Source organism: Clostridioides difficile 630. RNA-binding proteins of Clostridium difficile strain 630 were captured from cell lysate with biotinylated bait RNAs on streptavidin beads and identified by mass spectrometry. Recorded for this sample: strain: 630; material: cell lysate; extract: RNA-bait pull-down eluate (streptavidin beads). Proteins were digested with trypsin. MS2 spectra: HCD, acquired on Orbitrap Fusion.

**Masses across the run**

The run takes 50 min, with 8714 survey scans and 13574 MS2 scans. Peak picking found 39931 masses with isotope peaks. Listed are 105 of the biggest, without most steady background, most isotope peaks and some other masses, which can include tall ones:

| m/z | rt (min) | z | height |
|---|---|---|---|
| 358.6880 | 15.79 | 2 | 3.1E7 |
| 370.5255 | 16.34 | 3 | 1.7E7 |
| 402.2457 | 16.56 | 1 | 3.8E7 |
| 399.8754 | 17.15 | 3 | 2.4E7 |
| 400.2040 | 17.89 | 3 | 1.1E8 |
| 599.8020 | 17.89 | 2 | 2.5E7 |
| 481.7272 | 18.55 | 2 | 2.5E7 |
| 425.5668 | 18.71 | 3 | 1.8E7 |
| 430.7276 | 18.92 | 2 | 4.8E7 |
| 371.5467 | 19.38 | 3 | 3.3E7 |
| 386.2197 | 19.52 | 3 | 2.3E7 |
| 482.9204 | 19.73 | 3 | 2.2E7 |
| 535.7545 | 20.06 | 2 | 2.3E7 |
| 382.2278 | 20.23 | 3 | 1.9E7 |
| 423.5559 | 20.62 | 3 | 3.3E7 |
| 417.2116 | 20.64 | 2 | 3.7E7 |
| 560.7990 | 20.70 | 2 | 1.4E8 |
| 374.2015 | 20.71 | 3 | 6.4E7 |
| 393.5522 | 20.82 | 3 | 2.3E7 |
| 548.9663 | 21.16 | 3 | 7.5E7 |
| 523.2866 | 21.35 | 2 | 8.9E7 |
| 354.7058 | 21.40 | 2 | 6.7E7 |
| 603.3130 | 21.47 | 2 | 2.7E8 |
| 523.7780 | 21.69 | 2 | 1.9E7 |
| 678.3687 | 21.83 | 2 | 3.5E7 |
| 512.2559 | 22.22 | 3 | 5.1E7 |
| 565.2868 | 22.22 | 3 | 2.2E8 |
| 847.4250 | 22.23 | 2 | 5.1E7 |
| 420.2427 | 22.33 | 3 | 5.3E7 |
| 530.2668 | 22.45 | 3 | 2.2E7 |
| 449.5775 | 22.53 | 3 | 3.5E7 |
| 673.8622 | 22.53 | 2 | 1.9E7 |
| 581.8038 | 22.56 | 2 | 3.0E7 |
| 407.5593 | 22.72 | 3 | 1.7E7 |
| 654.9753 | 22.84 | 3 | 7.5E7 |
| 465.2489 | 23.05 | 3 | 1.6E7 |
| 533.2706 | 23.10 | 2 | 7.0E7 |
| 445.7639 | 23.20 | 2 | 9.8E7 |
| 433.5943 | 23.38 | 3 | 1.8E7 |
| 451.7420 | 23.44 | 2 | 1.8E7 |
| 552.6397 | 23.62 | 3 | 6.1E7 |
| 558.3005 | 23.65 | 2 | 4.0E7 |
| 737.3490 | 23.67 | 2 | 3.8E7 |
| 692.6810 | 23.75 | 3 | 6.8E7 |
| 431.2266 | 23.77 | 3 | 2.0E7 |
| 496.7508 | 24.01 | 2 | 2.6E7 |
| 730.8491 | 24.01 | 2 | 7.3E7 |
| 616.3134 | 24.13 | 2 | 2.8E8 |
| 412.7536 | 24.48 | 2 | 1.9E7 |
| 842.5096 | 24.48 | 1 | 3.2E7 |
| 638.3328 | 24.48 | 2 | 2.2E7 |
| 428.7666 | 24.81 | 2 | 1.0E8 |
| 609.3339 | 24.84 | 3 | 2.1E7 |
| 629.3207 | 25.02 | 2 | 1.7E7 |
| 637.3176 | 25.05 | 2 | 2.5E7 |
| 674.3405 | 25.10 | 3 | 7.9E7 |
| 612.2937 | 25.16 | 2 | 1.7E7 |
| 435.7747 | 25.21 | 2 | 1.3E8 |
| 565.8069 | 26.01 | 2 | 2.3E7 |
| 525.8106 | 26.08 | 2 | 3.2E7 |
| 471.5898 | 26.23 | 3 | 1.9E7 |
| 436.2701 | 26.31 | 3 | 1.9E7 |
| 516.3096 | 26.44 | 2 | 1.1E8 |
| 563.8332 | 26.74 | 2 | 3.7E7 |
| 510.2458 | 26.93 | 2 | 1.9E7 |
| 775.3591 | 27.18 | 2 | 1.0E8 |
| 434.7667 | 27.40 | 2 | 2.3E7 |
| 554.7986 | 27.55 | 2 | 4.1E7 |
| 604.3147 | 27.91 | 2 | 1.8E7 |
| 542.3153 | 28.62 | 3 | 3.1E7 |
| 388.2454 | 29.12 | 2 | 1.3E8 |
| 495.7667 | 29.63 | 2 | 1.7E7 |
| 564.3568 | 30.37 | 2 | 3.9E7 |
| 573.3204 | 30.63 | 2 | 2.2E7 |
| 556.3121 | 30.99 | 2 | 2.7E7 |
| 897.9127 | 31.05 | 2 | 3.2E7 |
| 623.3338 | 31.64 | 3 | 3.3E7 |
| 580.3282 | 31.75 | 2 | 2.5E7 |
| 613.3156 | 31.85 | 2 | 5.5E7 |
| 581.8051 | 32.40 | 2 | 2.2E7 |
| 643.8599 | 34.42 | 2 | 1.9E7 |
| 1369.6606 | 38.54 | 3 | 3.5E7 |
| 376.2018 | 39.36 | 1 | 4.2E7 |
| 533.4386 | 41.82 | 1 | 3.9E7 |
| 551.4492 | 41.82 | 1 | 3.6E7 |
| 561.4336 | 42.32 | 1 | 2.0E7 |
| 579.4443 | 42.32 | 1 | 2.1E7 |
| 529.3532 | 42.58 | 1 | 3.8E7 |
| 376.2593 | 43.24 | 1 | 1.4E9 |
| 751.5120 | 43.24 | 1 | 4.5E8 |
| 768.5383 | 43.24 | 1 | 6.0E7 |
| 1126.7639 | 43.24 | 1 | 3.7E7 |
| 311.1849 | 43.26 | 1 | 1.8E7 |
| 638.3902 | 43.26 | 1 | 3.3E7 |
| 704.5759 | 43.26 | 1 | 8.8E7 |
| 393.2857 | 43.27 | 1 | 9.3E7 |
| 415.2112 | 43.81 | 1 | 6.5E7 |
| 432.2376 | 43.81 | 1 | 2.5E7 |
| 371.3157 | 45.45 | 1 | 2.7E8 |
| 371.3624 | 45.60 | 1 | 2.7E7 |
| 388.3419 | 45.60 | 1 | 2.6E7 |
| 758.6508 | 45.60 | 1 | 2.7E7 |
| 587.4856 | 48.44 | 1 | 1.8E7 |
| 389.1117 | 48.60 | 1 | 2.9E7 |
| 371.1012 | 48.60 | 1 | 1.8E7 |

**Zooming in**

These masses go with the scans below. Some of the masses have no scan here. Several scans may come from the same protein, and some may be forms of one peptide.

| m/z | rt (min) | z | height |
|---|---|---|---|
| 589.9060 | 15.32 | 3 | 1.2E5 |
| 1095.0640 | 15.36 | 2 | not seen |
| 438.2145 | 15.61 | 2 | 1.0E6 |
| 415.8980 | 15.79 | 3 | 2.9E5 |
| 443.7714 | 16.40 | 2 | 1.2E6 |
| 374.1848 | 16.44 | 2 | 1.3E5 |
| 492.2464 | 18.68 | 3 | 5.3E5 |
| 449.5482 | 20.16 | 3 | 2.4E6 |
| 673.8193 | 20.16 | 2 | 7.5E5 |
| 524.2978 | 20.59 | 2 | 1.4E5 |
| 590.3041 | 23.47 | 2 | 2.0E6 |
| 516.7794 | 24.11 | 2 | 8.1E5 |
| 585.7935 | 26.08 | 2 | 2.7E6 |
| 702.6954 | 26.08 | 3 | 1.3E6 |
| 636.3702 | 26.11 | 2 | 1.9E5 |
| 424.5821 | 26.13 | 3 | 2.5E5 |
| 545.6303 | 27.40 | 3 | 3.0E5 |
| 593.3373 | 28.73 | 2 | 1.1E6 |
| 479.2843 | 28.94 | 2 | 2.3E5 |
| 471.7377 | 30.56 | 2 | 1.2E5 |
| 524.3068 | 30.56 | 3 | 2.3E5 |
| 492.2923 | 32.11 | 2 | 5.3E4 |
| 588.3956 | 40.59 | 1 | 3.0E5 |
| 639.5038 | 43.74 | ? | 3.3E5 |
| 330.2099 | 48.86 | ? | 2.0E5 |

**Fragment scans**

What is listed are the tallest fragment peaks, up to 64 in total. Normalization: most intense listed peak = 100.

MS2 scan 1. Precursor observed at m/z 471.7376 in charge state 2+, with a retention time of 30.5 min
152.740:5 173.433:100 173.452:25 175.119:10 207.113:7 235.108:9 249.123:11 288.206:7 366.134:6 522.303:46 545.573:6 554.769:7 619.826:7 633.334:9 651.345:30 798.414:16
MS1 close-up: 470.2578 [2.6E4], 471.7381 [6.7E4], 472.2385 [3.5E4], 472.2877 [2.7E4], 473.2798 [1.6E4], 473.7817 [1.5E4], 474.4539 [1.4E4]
Peptide call: GSFESFLR - confident
Protein: Lipoprotein (CD630_25380, Q182M5)
Matched peaks: {"175.12": "y1", "288.21": "y2", "522.30": "y4", "651.35": "y5", "798.41": "y6", "633.33": "y5-H2O"}

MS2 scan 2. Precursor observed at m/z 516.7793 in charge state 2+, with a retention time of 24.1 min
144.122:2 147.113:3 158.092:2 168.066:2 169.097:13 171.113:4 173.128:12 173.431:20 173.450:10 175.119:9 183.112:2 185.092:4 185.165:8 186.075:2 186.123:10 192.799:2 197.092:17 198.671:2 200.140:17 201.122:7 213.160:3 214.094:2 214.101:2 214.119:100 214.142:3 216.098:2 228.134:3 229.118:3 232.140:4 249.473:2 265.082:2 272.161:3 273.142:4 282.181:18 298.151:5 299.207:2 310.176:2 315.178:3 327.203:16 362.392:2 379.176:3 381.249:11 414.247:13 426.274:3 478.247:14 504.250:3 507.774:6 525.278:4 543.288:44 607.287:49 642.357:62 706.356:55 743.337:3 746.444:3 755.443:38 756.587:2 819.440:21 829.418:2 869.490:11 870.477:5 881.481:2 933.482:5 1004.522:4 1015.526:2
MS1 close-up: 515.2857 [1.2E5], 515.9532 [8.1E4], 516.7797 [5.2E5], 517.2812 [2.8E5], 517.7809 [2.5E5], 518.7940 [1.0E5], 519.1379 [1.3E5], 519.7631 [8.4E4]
Peptide call: VNIVEVM(+15.99)GR - confident
Protein: ATP-dependent 6-phosphofructokinase (pfkA, Q180P4)
Matched peaks: {"175.12": "y1", "232.14": "y2", "379.18": "y3", "478.25": "y4", "607.29": "y5", "706.36": "y6", "819.44": "y7", "933.48": "y8", "214.12": "b2", "327.20": "b3", "426.27": "b4", "158.09": "y1-NH3", "315.18": "y3-CH4SO", "414.25": "y4-CH4SO", "543.29": "y5-CH4SO", "642.36": "y6-CH4SO", "755.44": "y7-CH4SO", "869.49": "y8-CH4SO", "197.09": "b2-NH3", "310.18": "b3-NH3", "186.12": "a2", "299.21": "a3", "507.77": "p-H2O++", "185.17": "internal IV-CO", "200.14": "internal NI-CO", "201.12": "internal VE-CO", "213.16": "internal IV", "228.13": "internal NI", "229.12": "internal VE"}

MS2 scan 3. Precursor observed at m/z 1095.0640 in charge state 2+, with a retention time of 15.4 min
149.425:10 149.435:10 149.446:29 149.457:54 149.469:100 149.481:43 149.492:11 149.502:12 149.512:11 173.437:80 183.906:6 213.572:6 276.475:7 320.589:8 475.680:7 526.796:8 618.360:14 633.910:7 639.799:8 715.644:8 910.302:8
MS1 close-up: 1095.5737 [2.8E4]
Peptide call: unassigned

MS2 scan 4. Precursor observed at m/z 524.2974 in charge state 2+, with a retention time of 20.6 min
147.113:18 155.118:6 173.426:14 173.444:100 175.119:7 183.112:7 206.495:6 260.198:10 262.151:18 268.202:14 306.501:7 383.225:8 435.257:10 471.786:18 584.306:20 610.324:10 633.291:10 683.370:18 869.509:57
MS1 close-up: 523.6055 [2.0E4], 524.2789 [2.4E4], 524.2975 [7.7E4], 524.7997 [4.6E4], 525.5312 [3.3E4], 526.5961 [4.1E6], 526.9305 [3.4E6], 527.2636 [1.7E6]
Peptide call: unidentified

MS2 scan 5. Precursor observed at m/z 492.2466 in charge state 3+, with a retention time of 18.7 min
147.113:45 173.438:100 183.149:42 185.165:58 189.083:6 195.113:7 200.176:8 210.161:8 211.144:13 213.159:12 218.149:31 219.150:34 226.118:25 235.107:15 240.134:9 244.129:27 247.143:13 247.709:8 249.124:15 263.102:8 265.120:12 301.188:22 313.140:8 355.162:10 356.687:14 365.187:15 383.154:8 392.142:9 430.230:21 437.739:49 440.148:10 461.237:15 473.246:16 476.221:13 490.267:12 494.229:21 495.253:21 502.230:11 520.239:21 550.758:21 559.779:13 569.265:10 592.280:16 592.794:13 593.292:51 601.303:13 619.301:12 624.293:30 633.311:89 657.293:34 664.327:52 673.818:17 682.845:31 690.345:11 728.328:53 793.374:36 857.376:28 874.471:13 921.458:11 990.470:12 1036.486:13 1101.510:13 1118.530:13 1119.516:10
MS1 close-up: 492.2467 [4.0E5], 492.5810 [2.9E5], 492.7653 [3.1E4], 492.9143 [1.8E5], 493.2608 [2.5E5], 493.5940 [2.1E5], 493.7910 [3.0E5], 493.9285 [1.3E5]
Peptide call: KVFDKEAYEM(+15.99)AK - confident
Protein: ATP-dependent 6-phosphofructokinase (pfkA, Q180P4)
Matched peaks: {"147.11": "y1", "218.15": "y2", "365.19": "y3", "494.23": "y4", "657.29": "y5", "728.33": "y6", "857.38": "y7", "550.76": "y9++", "624.29": "y10++", "673.82": "y11++", "490.27": "b4", "301.19": "y3-CH4SO", "430.23": "y4-CH4SO", "476.22": "y4-H2O", "593.29": "y5-CH4SO", "664.33": "y6-CH4SO", "793.37": "y7-CH4SO", "210.16": "b2-H2O", "211.14": "b2-NH3", "473.25": "b4-NH3", "200.18": "a2", "440.15": "internal YEM(+15.99)", "520.24": "internal FDKE"}

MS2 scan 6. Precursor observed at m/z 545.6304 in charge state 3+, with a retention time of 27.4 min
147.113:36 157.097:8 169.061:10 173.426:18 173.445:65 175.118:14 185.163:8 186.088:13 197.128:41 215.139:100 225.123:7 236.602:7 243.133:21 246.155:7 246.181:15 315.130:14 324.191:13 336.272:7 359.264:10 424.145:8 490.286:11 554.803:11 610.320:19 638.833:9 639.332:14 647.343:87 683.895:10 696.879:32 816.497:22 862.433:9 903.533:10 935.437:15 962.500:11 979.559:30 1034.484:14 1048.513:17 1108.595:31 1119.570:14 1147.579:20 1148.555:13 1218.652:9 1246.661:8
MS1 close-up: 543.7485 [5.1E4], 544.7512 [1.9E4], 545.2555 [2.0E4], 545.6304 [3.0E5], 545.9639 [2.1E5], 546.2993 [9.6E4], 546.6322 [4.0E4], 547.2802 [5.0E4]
Peptide call: EIVGQEYSVRDLVK - confident
Protein: Trans-4-hydroxy-L-proline dehydratase activating enzyme (pflE, A0A069AMK2)
Matched peaks: {"147.11": "y1", "246.18": "y2", "359.26": "y3", "816.50": "y7", "979.56": "y8", "490.29": "y8++", "1108.60": "y9", "554.80": "y9++", "647.34": "y11++", "696.88": "y12++", "243.13": "b2", "1218.65": "y10-H2O", "610.32": "y10-NH3++", "638.83": "y11-NH3++", "225.12": "b2-H2O", "324.19": "b3-H2O", "215.14": "a2", "157.10": "internal VG", "186.09": "internal GQ", "315.13": "internal GQE", "639.33": "y11-NH3++ iso1"}

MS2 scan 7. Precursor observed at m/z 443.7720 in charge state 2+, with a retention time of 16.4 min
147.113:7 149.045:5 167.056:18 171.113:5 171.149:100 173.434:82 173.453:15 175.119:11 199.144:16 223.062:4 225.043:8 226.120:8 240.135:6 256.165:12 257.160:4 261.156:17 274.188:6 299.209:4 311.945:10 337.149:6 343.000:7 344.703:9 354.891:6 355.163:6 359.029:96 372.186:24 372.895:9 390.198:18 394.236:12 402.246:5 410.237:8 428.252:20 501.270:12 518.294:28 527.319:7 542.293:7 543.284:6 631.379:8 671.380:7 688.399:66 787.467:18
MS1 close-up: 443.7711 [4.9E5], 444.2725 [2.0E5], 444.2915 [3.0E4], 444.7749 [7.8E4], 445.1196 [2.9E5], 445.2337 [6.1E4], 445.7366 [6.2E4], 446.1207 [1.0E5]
Peptide call: VVGIKENK - confident
Protein: ATP-dependent 6-phosphofructokinase (pfkA, Q180P4)
Matched peaks: {"147.11": "y1", "261.16": "y2", "390.20": "y3", "518.29": "y4", "631.38": "y5", "688.40": "y6", "344.70": "y6++", "787.47": "y7", "394.24": "y7++", "199.14": "b2", "256.17": "b3", "372.19": "y3-H2O", "501.27": "y4-NH3", "171.15": "a2", "171.11": "internal GI", "299.21": "internal GIK", "428.25": "internal GIKE"}

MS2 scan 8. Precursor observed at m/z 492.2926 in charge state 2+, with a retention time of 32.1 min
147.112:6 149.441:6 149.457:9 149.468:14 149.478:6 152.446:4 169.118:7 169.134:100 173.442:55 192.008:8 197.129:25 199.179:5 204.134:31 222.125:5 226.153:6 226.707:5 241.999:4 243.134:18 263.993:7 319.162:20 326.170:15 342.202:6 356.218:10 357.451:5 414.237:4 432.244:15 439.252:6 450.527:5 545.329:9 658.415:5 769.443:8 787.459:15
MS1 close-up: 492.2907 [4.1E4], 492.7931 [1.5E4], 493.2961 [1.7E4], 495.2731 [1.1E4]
Peptide call: (+26.02)-AVELLLDGK - probable
Protein: ATP-dependent 6-phosphofructokinase (pfkA, Q180P4)
Matched peaks: {"147.11": "y1", "204.13": "y2", "319.16": "y3", "432.24": "y4", "545.33": "y5", "658.42": "y6", "787.46": "y7", "197.13": "b2", "326.17": "b3", "439.25": "b4", "414.24": "y4-H2O", "769.44": "y7-H2O", "169.13": "a2", "243.13": "internal EL", "342.20": "internal VEL", "356.22": "internal ELL"}

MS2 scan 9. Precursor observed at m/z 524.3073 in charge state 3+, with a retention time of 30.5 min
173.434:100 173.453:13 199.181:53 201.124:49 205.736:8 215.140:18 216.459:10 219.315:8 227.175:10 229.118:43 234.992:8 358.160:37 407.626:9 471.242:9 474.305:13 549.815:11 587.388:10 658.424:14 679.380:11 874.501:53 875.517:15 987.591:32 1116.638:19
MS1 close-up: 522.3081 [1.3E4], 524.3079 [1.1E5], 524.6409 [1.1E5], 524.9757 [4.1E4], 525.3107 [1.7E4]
Peptide call: IIDLEISEALAQKK - confident
Protein: ATP-dependent 6-phosphofructokinase (pfkA, Q180P4)
Matched peaks: {"474.31": "y4", "587.39": "y5", "658.42": "y6", "874.50": "y8", "987.59": "y9", "1116.64": "y10", "227.18": "b2", "549.82": "y10-H2O++", "199.18": "a2", "358.16": "internal DLE", "471.24": "internal IDLE"}

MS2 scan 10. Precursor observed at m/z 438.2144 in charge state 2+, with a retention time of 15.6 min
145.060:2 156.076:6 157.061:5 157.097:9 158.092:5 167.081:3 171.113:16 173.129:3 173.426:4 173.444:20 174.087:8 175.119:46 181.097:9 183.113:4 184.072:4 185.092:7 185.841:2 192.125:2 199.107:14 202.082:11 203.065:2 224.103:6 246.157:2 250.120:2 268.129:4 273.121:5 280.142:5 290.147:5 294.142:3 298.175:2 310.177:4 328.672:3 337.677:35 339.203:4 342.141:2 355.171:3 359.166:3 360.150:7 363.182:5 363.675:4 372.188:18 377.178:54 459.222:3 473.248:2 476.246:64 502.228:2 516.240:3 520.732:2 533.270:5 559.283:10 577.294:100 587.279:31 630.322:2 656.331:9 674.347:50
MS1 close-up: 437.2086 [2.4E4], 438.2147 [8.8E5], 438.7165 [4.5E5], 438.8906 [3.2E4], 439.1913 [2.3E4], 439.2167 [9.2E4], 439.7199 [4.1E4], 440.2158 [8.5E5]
Peptide call: GGSPTVSDR - confident
Protein: ATP-dependent 6-phosphofructokinase (pfkA, Q180P4)
Matched peaks: {"175.12": "y1", "290.15": "y2", "377.18": "y3", "476.25": "y4", "577.29": "y5", "674.35": "y6", "337.68": "y6++", "202.08": "b3", "158.09": "y1-NH3", "273.12": "y2-NH3", "359.17": "y3-H2O", "360.15": "y3-NH3", "459.22": "y4-NH3", "559.28": "y5-H2O", "280.14": "y5-H2O++", "656.33": "y6-H2O", "328.67": "y6-H2O++", "372.19": "y7-H2O++", "184.07": "b3-H2O", "174.09": "a3", "145.06": "internal GS", "157.10": "internal SP-CO", "167.08": "internal SP-H2O", "171.11": "internal PT-CO", "181.10": "internal PT-H2O", "185.09": "internal SP", "199.11": "internal PT", "203.07": "internal SD", "298.18": "internal PTV"}

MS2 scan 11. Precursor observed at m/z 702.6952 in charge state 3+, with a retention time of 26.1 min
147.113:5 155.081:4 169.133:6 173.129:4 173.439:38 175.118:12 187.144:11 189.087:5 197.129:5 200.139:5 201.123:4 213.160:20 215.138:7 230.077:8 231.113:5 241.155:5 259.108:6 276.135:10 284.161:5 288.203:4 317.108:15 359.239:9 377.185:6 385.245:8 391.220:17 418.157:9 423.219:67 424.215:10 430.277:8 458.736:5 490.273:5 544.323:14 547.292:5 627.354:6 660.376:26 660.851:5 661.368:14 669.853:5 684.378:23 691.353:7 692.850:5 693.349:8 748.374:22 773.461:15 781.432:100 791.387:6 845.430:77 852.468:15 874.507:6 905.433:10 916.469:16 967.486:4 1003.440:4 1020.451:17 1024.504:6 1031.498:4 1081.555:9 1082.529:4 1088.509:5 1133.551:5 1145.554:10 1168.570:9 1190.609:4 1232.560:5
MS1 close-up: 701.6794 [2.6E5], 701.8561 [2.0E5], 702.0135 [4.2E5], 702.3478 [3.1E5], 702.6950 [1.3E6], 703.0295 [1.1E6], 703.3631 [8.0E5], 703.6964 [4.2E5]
Peptide call: M(+15.99)KTIGLLTSGGDAPGM(+15.99)NAAIR - confident
Protein: ATP-dependent 6-phosphofructokinase (pfkA, Q180P4)
Matched peaks: {"175.12": "y1", "288.20": "y2", "359.24": "y3", "430.28": "y4", "544.32": "y5", "691.35": "y6", "748.37": "y7", "845.43": "y8", "423.22": "y8++", "916.47": "y9", "458.74": "y9++", "1031.50": "y10", "1088.51": "y11", "1232.56": "y13", "276.14": "b2", "377.19": "b3", "490.27": "b4", "547.29": "b5", "660.38": "b6", "773.46": "b7", "874.51": "b8", "1190.61": "b12", "627.35": "y6-CH4SO", "684.38": "y7-CH4SO", "781.43": "y8-CH4SO", "391.22": "y8-CH4SO++", "852.47": "y9-CH4SO", "1168.57": "y13-CH4SO", "259.11": "b2-NH3", "155.08": "internal PG", "187.14": "internal TI-CO", "189.09": "internal TS", "197.13": "internal TI-H2O", "215.14": "internal TI", "230.08": "internal GGD", "317.11": "internal SGGD", "385.25": "internal TIGL"}

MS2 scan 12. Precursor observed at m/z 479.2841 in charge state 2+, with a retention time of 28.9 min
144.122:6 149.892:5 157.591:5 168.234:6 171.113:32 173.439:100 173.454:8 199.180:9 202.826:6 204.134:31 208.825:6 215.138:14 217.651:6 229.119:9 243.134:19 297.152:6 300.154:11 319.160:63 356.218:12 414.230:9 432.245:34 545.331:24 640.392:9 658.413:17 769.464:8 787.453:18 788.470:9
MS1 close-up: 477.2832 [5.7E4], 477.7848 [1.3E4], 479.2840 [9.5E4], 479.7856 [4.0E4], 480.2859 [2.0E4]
Compared with scan 8, the neutral mass is about 26.02 Da lighter. Recurring here: scan 8's y2, y3, y4, y5, y6 and y7. Moved by the same mass: that scan's b2 to 171.11, b3 to 300.15.
Peptide call: AVELLLDGK - confident
Protein: ATP-dependent 6-phosphofructokinase (pfkA, Q180P4)
Matched peaks: {"204.13": "y2", "319.16": "y3", "432.25": "y4", "545.33": "y5", "658.41": "y6", "787.45": "y7", "171.11": "b2", "300.15": "b3", "414.23": "y4-H2O", "215.14": "internal EL-CO", "229.12": "internal VE", "243.13": "internal EL", "356.22": "internal ELL"}

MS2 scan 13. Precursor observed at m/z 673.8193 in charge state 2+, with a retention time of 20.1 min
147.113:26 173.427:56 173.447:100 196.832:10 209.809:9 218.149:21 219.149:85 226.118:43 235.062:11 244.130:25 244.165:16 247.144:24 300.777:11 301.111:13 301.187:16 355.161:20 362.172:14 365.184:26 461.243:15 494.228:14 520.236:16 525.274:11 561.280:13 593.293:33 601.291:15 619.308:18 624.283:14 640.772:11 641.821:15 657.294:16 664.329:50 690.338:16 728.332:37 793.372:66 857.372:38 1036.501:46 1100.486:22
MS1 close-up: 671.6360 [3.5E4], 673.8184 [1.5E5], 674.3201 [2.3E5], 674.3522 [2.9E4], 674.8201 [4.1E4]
Compared with scan 5, this peptide measures about 128.09 Da lighter. The peaks in common include scan 5's y1, y2, y3, y4, y5, y6, y7 and y10++. Moved by the same mass: that scan's b4 to 362.17 (b3 here).
Peptide call: VFDKEAYEM(+15.99)AK - confident
Protein: ATP-dependent 6-phosphofructokinase (pfkA, Q180P4)
Matched peaks: {"147.11": "y1", "218.15": "y2", "365.18": "y3", "494.23": "y4", "657.29": "y5", "728.33": "y6", "857.37": "y7", "1100.49": "y9", "624.28": "y10++", "247.14": "b2", "362.17": "b3", "619.31": "b5", "690.34": "b6", "301.19": "y3-CH4SO", "593.29": "y5-CH4SO", "664.33": "y6-CH4SO", "793.37": "y7-CH4SO", "601.29": "b5-H2O", "219.15": "a2", "641.82": "p-CH4SO++", "520.24": "internal FDKE"}

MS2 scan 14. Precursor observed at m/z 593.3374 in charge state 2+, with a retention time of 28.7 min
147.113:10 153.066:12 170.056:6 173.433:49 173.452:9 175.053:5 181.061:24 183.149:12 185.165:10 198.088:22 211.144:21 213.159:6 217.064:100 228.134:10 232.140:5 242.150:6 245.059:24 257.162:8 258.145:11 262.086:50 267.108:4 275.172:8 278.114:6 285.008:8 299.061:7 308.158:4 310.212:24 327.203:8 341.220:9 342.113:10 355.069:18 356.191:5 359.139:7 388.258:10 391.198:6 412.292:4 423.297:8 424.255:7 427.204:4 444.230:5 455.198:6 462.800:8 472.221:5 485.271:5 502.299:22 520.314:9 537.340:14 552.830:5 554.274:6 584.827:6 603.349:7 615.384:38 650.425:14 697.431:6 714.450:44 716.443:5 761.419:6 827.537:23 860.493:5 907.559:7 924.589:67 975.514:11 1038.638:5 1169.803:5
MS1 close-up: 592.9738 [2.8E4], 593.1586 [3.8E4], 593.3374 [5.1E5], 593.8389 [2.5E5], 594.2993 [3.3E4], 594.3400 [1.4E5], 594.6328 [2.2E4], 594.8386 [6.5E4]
Peptide call: M(+15.99)NPLVINLQK - confident
Protein: Trans-4-hydroxy-L-proline dehydratase activating enzyme (pflE, A0A069AMK2)
Matched peaks: {"147.11": "y1", "275.17": "y2", "388.26": "y3", "502.30": "y4", "615.38": "y5", "714.45": "y6", "827.54": "y7", "924.59": "y8", "462.80": "y8++", "1038.64": "y9", "262.09": "b2", "359.14": "b3", "472.22": "b4", "257.16": "y2-H2O", "258.15": "y2-NH3", "485.27": "y4-NH3", "697.43": "y6-NH3", "907.56": "y8-NH3", "198.09": "b2-CH4SO", "245.06": "b2-NH3", "342.11": "b3-NH3", "455.20": "b4-NH3", "444.23": "a4", "584.83": "p-NH3++", "183.15": "internal PL-CO", "185.17": "internal LV-CO", "211.14": "internal PL", "213.16": "internal LV", "228.13": "internal IN", "242.15": "internal LQ", "310.21": "internal PLV", "327.20": "internal VIN", "341.22": "internal INL", "356.19": "internal NLQ", "423.30": "internal PLVI", "424.26": "internal NPLV", "537.34": "internal PLVIN", "650.43": "internal PLVINL"}

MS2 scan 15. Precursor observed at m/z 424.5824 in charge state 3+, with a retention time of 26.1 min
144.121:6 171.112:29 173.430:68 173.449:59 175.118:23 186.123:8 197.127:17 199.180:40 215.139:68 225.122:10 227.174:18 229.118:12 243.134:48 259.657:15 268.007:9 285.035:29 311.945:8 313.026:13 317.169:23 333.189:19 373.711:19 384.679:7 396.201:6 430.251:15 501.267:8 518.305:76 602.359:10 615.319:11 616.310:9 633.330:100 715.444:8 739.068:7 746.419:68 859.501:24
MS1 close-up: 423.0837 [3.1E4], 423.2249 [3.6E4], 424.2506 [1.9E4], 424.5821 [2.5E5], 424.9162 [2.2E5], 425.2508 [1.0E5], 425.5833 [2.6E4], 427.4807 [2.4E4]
Against scan 12, this peptide measures about 314.17 Da heavier. Recurring here: that scan's b2. Shifted by that mass: that scan's y2 to 518.31 (y5 here), y3 to 633.33 (y6 here), y4 to 746.42 (y7 here), y5 to 859.50 (y8 here).
Peptide call: AVELLLDGKSAR - confident
Protein: ATP-dependent 6-phosphofructokinase (pfkA, Q180P4)
Matched peaks: {"175.12": "y1", "333.19": "y3", "518.31": "y5", "259.66": "y5++", "633.33": "y6", "317.17": "y6++", "746.42": "y7", "373.71": "y7++", "859.50": "y8", "430.25": "y8++", "171.11": "b2", "615.32": "y6-H2O", "616.31": "y6-NH3", "186.12": "internal GK", "199.18": "internal LL-CO", "215.14": "internal EL-CO", "225.12": "internal EL-H2O", "227.17": "internal LL", "229.12": "internal VE", "243.13": "internal EL"}

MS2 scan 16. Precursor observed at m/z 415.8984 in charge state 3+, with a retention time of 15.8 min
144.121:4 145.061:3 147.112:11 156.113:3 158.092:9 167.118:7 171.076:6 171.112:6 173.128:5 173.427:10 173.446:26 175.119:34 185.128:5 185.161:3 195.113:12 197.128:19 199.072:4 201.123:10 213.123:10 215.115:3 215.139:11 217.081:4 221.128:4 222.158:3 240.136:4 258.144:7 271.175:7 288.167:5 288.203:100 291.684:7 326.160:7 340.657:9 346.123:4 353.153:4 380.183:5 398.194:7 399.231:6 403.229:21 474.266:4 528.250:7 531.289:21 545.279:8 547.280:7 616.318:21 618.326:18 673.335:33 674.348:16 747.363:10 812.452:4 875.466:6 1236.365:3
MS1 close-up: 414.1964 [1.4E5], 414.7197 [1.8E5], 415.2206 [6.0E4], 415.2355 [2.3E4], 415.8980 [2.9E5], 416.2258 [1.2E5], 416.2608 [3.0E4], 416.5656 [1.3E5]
Peptide call: ELKKESGADLR - confident
Protein: ATP-dependent 6-phosphofructokinase (pfkA, Q180P4)
Matched peaks: {"175.12": "y1", "288.20": "y2", "403.23": "y3", "474.27": "y4", "531.29": "y5", "618.33": "y6", "747.36": "y7", "875.47": "y8", "158.09": "y1-NH3", "271.18": "y2-NH3", "215.14": "a2", "145.06": "internal SG", "199.07": "internal ES-H2O", "217.08": "internal ES", "240.14": "internal KE-H2O", "258.14": "internal KE"}

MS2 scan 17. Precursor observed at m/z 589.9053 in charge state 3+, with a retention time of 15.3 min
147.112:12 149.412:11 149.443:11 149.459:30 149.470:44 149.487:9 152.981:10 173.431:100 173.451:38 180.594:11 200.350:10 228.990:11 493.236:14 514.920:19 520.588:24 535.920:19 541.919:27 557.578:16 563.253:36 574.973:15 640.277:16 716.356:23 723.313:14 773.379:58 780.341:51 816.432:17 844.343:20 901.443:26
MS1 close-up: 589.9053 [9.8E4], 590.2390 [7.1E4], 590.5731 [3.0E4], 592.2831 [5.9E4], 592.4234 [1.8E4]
Peptide call: no reliable match

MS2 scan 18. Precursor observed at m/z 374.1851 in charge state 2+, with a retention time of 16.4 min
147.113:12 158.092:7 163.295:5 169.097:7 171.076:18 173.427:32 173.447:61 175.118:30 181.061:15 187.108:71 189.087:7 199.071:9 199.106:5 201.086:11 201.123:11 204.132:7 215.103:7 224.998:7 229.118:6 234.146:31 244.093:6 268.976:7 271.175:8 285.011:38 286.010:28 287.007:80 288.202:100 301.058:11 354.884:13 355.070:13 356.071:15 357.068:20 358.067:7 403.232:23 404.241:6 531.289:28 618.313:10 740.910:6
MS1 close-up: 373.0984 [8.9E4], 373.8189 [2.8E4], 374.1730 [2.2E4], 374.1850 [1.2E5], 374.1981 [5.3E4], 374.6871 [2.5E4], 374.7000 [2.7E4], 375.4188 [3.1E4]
Compared with scan 16, this peptide measures about 498.32 Da lighter. Shared peaks include scan 16's y1, y2, y3, y5 and y6.
Peptide call: ESGADLR - probable
Protein: ATP-dependent 6-phosphofructokinase (pfkA, Q180P4)
Matched peaks: {"175.12": "y1", "288.20": "y2", "403.23": "y3", "531.29": "y5", "618.31": "y6", "158.09": "y1-NH3", "271.18": "y2-NH3", "199.07": "b2-H2O", "189.09": "a2", "244.09": "internal GAD"}

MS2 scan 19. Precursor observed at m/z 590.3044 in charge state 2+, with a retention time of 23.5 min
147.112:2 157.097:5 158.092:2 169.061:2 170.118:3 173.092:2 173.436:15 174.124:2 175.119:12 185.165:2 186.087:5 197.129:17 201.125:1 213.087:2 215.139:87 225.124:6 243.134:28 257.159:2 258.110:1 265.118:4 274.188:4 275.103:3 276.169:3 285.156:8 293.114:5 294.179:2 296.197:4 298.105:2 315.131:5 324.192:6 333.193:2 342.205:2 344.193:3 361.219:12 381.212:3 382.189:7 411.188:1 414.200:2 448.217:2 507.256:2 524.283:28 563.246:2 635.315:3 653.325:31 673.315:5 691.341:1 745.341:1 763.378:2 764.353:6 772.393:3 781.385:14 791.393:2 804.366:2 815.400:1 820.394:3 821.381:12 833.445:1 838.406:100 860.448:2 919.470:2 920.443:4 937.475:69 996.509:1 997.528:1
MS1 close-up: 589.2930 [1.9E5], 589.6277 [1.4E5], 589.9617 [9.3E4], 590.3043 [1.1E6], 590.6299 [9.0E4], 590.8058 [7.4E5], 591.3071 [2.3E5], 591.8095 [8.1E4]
Against scan 6, this peptide measures about 455.28 Da lighter. Recurring here: scan 6's b2. Moved by the same mass: that scan's y7 to 361.22 (y3 here), y8 to 524.28 (y4 here), y9 to 653.33 (y5 here).
Peptide call: EIVGQEYSVR - confident
Protein: Trans-4-hydroxy-L-proline dehydratase activating enzyme (pflE, A0A069AMK2)
Matched peaks: {"175.12": "y1", "274.19": "y2", "361.22": "y3", "524.28": "y4", "653.33": "y5", "781.39": "y6", "838.41": "y7", "937.48": "y8", "243.13": "b2", "342.21": "b3", "158.09": "y1-NH3", "257.16": "y2-NH3", "344.19": "y3-NH3", "507.26": "y4-NH3", "635.32": "y5-H2O", "763.38": "y6-H2O", "764.35": "y6-NH3", "382.19": "y6-H2O++", "820.39": "y7-H2O", "821.38": "y7-NH3", "919.47": "y8-H2O", "920.44": "y8-NH3", "225.12": "b2-H2O", "324.19": "b3-H2O", "381.21": "b4-H2O", "215.14": "a2", "157.10": "internal VG", "186.09": "internal GQ", "258.11": "internal QE", "265.12": "internal EY-CO", "275.10": "internal EY-H2O", "285.16": "internal VGQ", "293.11": "internal EY", "315.13": "internal GQE", "414.20": "internal VGQE"}

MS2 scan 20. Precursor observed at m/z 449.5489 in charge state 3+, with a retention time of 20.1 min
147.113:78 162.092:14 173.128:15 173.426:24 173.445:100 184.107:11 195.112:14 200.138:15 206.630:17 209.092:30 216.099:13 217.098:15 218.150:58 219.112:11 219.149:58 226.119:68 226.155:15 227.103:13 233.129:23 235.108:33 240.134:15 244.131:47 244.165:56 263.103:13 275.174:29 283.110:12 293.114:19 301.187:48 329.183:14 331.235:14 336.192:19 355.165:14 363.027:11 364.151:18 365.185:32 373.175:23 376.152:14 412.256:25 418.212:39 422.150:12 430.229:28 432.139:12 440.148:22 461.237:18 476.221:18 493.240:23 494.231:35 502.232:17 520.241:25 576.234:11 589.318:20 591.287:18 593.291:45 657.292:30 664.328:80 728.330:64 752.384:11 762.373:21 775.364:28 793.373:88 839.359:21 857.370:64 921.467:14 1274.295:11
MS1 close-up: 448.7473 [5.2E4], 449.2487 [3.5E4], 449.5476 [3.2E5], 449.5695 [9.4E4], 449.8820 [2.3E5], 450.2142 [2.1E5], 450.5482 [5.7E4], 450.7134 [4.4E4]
The same neutral mass as scan 13, at another charge and at about the same time. The peaks in common include that scan's y1, y2, y3, y4, y5, y6 and y7.
Peptide call: VFDKEAYEM(+15.99)AK - confident
Protein: ATP-dependent 6-phosphofructokinase (pfkA, Q180P4)
Matched peaks: {"147.11": "y1", "218.15": "y2", "365.19": "y3", "494.23": "y4", "657.29": "y5", "728.33": "y6", "857.37": "y7", "493.24": "y8++", "200.14": "y2-H2O", "301.19": "y3-CH4SO", "430.23": "y4-CH4SO", "476.22": "y4-H2O", "593.29": "y5-CH4SO", "664.33": "y6-CH4SO", "793.37": "y7-CH4SO", "839.36": "y7-H2O", "921.47": "y8-CH4SO", "461.24": "y8-CH4SO++", "219.15": "a2", "329.18": "internal KEA", "364.15": "internal EAY", "373.18": "internal DKE", "440.15": "internal YEM(+15.99)", "520.24": "internal FDKE"}

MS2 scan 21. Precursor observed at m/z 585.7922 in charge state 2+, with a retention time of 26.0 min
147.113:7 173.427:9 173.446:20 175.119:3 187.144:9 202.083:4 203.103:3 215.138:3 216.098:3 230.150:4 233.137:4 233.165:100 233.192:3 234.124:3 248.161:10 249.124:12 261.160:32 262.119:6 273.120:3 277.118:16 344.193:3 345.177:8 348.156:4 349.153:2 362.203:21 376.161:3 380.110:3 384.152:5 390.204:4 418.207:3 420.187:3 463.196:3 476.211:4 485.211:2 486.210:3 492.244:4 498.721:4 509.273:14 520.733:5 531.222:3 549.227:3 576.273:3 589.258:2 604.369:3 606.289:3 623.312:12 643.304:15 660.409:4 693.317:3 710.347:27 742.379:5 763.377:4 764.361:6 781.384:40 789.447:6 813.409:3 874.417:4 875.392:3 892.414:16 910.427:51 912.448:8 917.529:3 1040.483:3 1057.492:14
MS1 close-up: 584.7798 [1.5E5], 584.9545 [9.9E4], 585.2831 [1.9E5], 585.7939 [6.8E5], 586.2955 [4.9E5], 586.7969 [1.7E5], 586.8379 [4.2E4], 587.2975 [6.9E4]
Peptide call: LFEASNFNTK - confident
Protein: Trans-4-hydroxy-L-proline dehydratase activating enzyme (pflE, A0A069AMK2)
Matched peaks: {"147.11": "y1", "248.16": "y2", "362.20": "y3", "509.27": "y4", "623.31": "y5", "710.35": "y6", "781.38": "y7", "910.43": "y8", "1057.49": "y9", "261.16": "b2", "390.20": "b3", "230.15": "y2-H2O", "344.19": "y3-H2O", "345.18": "y3-NH3", "492.24": "y4-NH3", "606.29": "y5-NH3", "693.32": "y6-NH3", "763.38": "y7-H2O", "764.36": "y7-NH3", "892.41": "y8-H2O", "520.73": "y9-NH3++", "233.17": "a2", "202.08": "internal SN", "216.10": "internal NT", "234.12": "internal NF-CO", "249.12": "internal FE-CO", "262.12": "internal NF", "273.12": "internal ASN", "277.12": "internal FE", "348.16": "internal FEA", "349.15": "internal SNF", "376.16": "internal NFN", "420.19": "internal ASNF", "463.20": "internal SNFN"}

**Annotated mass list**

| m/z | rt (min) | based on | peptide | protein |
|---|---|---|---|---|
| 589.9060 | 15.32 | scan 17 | unknown | - |
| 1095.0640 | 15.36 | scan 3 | unknown | - |
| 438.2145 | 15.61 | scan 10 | GGSPTVSDR | pfkA |
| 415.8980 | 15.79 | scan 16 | ELKKESGADLR | pfkA |
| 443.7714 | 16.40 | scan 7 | VVGIKENK | pfkA |
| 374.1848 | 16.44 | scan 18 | ESGADLR | pfkA |
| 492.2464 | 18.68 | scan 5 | KVFDKEAYEM(+15.99)AK | pfkA |
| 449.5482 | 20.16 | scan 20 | VFDKEAYEM(+15.99)AK | pfkA |
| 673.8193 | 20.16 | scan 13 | VFDKEAYEM(+15.99)AK | pfkA |
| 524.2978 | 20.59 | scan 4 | unknown | - |
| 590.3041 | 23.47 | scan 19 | EIVGQEYSVR | pflE |
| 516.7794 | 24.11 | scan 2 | VNIVEVM(+15.99)GR | pfkA |
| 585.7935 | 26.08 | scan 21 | LFEASNFNTK | pflE |
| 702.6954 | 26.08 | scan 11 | M(+15.99)KTIGLLTSGGDAPGM(+15.99)NAAIR | pfkA |
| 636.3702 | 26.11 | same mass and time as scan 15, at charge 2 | AVELLLDGKSAR | pfkA |
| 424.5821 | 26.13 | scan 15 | AVELLLDGKSAR | pfkA |
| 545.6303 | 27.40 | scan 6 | EIVGQEYSVRDLVK | pflE |
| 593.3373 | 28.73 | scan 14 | M(+15.99)NPLVINLQK | pflE |
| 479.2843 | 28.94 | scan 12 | AVELLLDGK | pfkA |
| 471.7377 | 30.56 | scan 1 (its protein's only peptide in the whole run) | GSFESFLR | Lipoprotein (Q182M5) (rests on one peptide) |
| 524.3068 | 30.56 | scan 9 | IIDLEISEALAQKK | pfkA |
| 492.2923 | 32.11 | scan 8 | (+26.02)-AVELLLDGK | pfkA |
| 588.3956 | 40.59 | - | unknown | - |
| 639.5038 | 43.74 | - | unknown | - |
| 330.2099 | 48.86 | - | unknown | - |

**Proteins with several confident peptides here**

- Scans 2, 5, 7, 8, 9, 10, 11, 12, 13, 15, 16, 18 and 20: 11 peptides of ATP-dependent 6-phosphofructokinase (pfkA, Q180P4). These scans cover residues 1-21, 163-171, 233-243, 253-261 and 271-315 of its 319 residues.
- Scans 6, 14, 19 and 21: 4 peptides of Trans-4-hydroxy-L-proline dehydratase activating enzyme (pflE, A0A069AMK2). These scans cover residues 1-10, 99-112 and 290-299 of its 302 residues.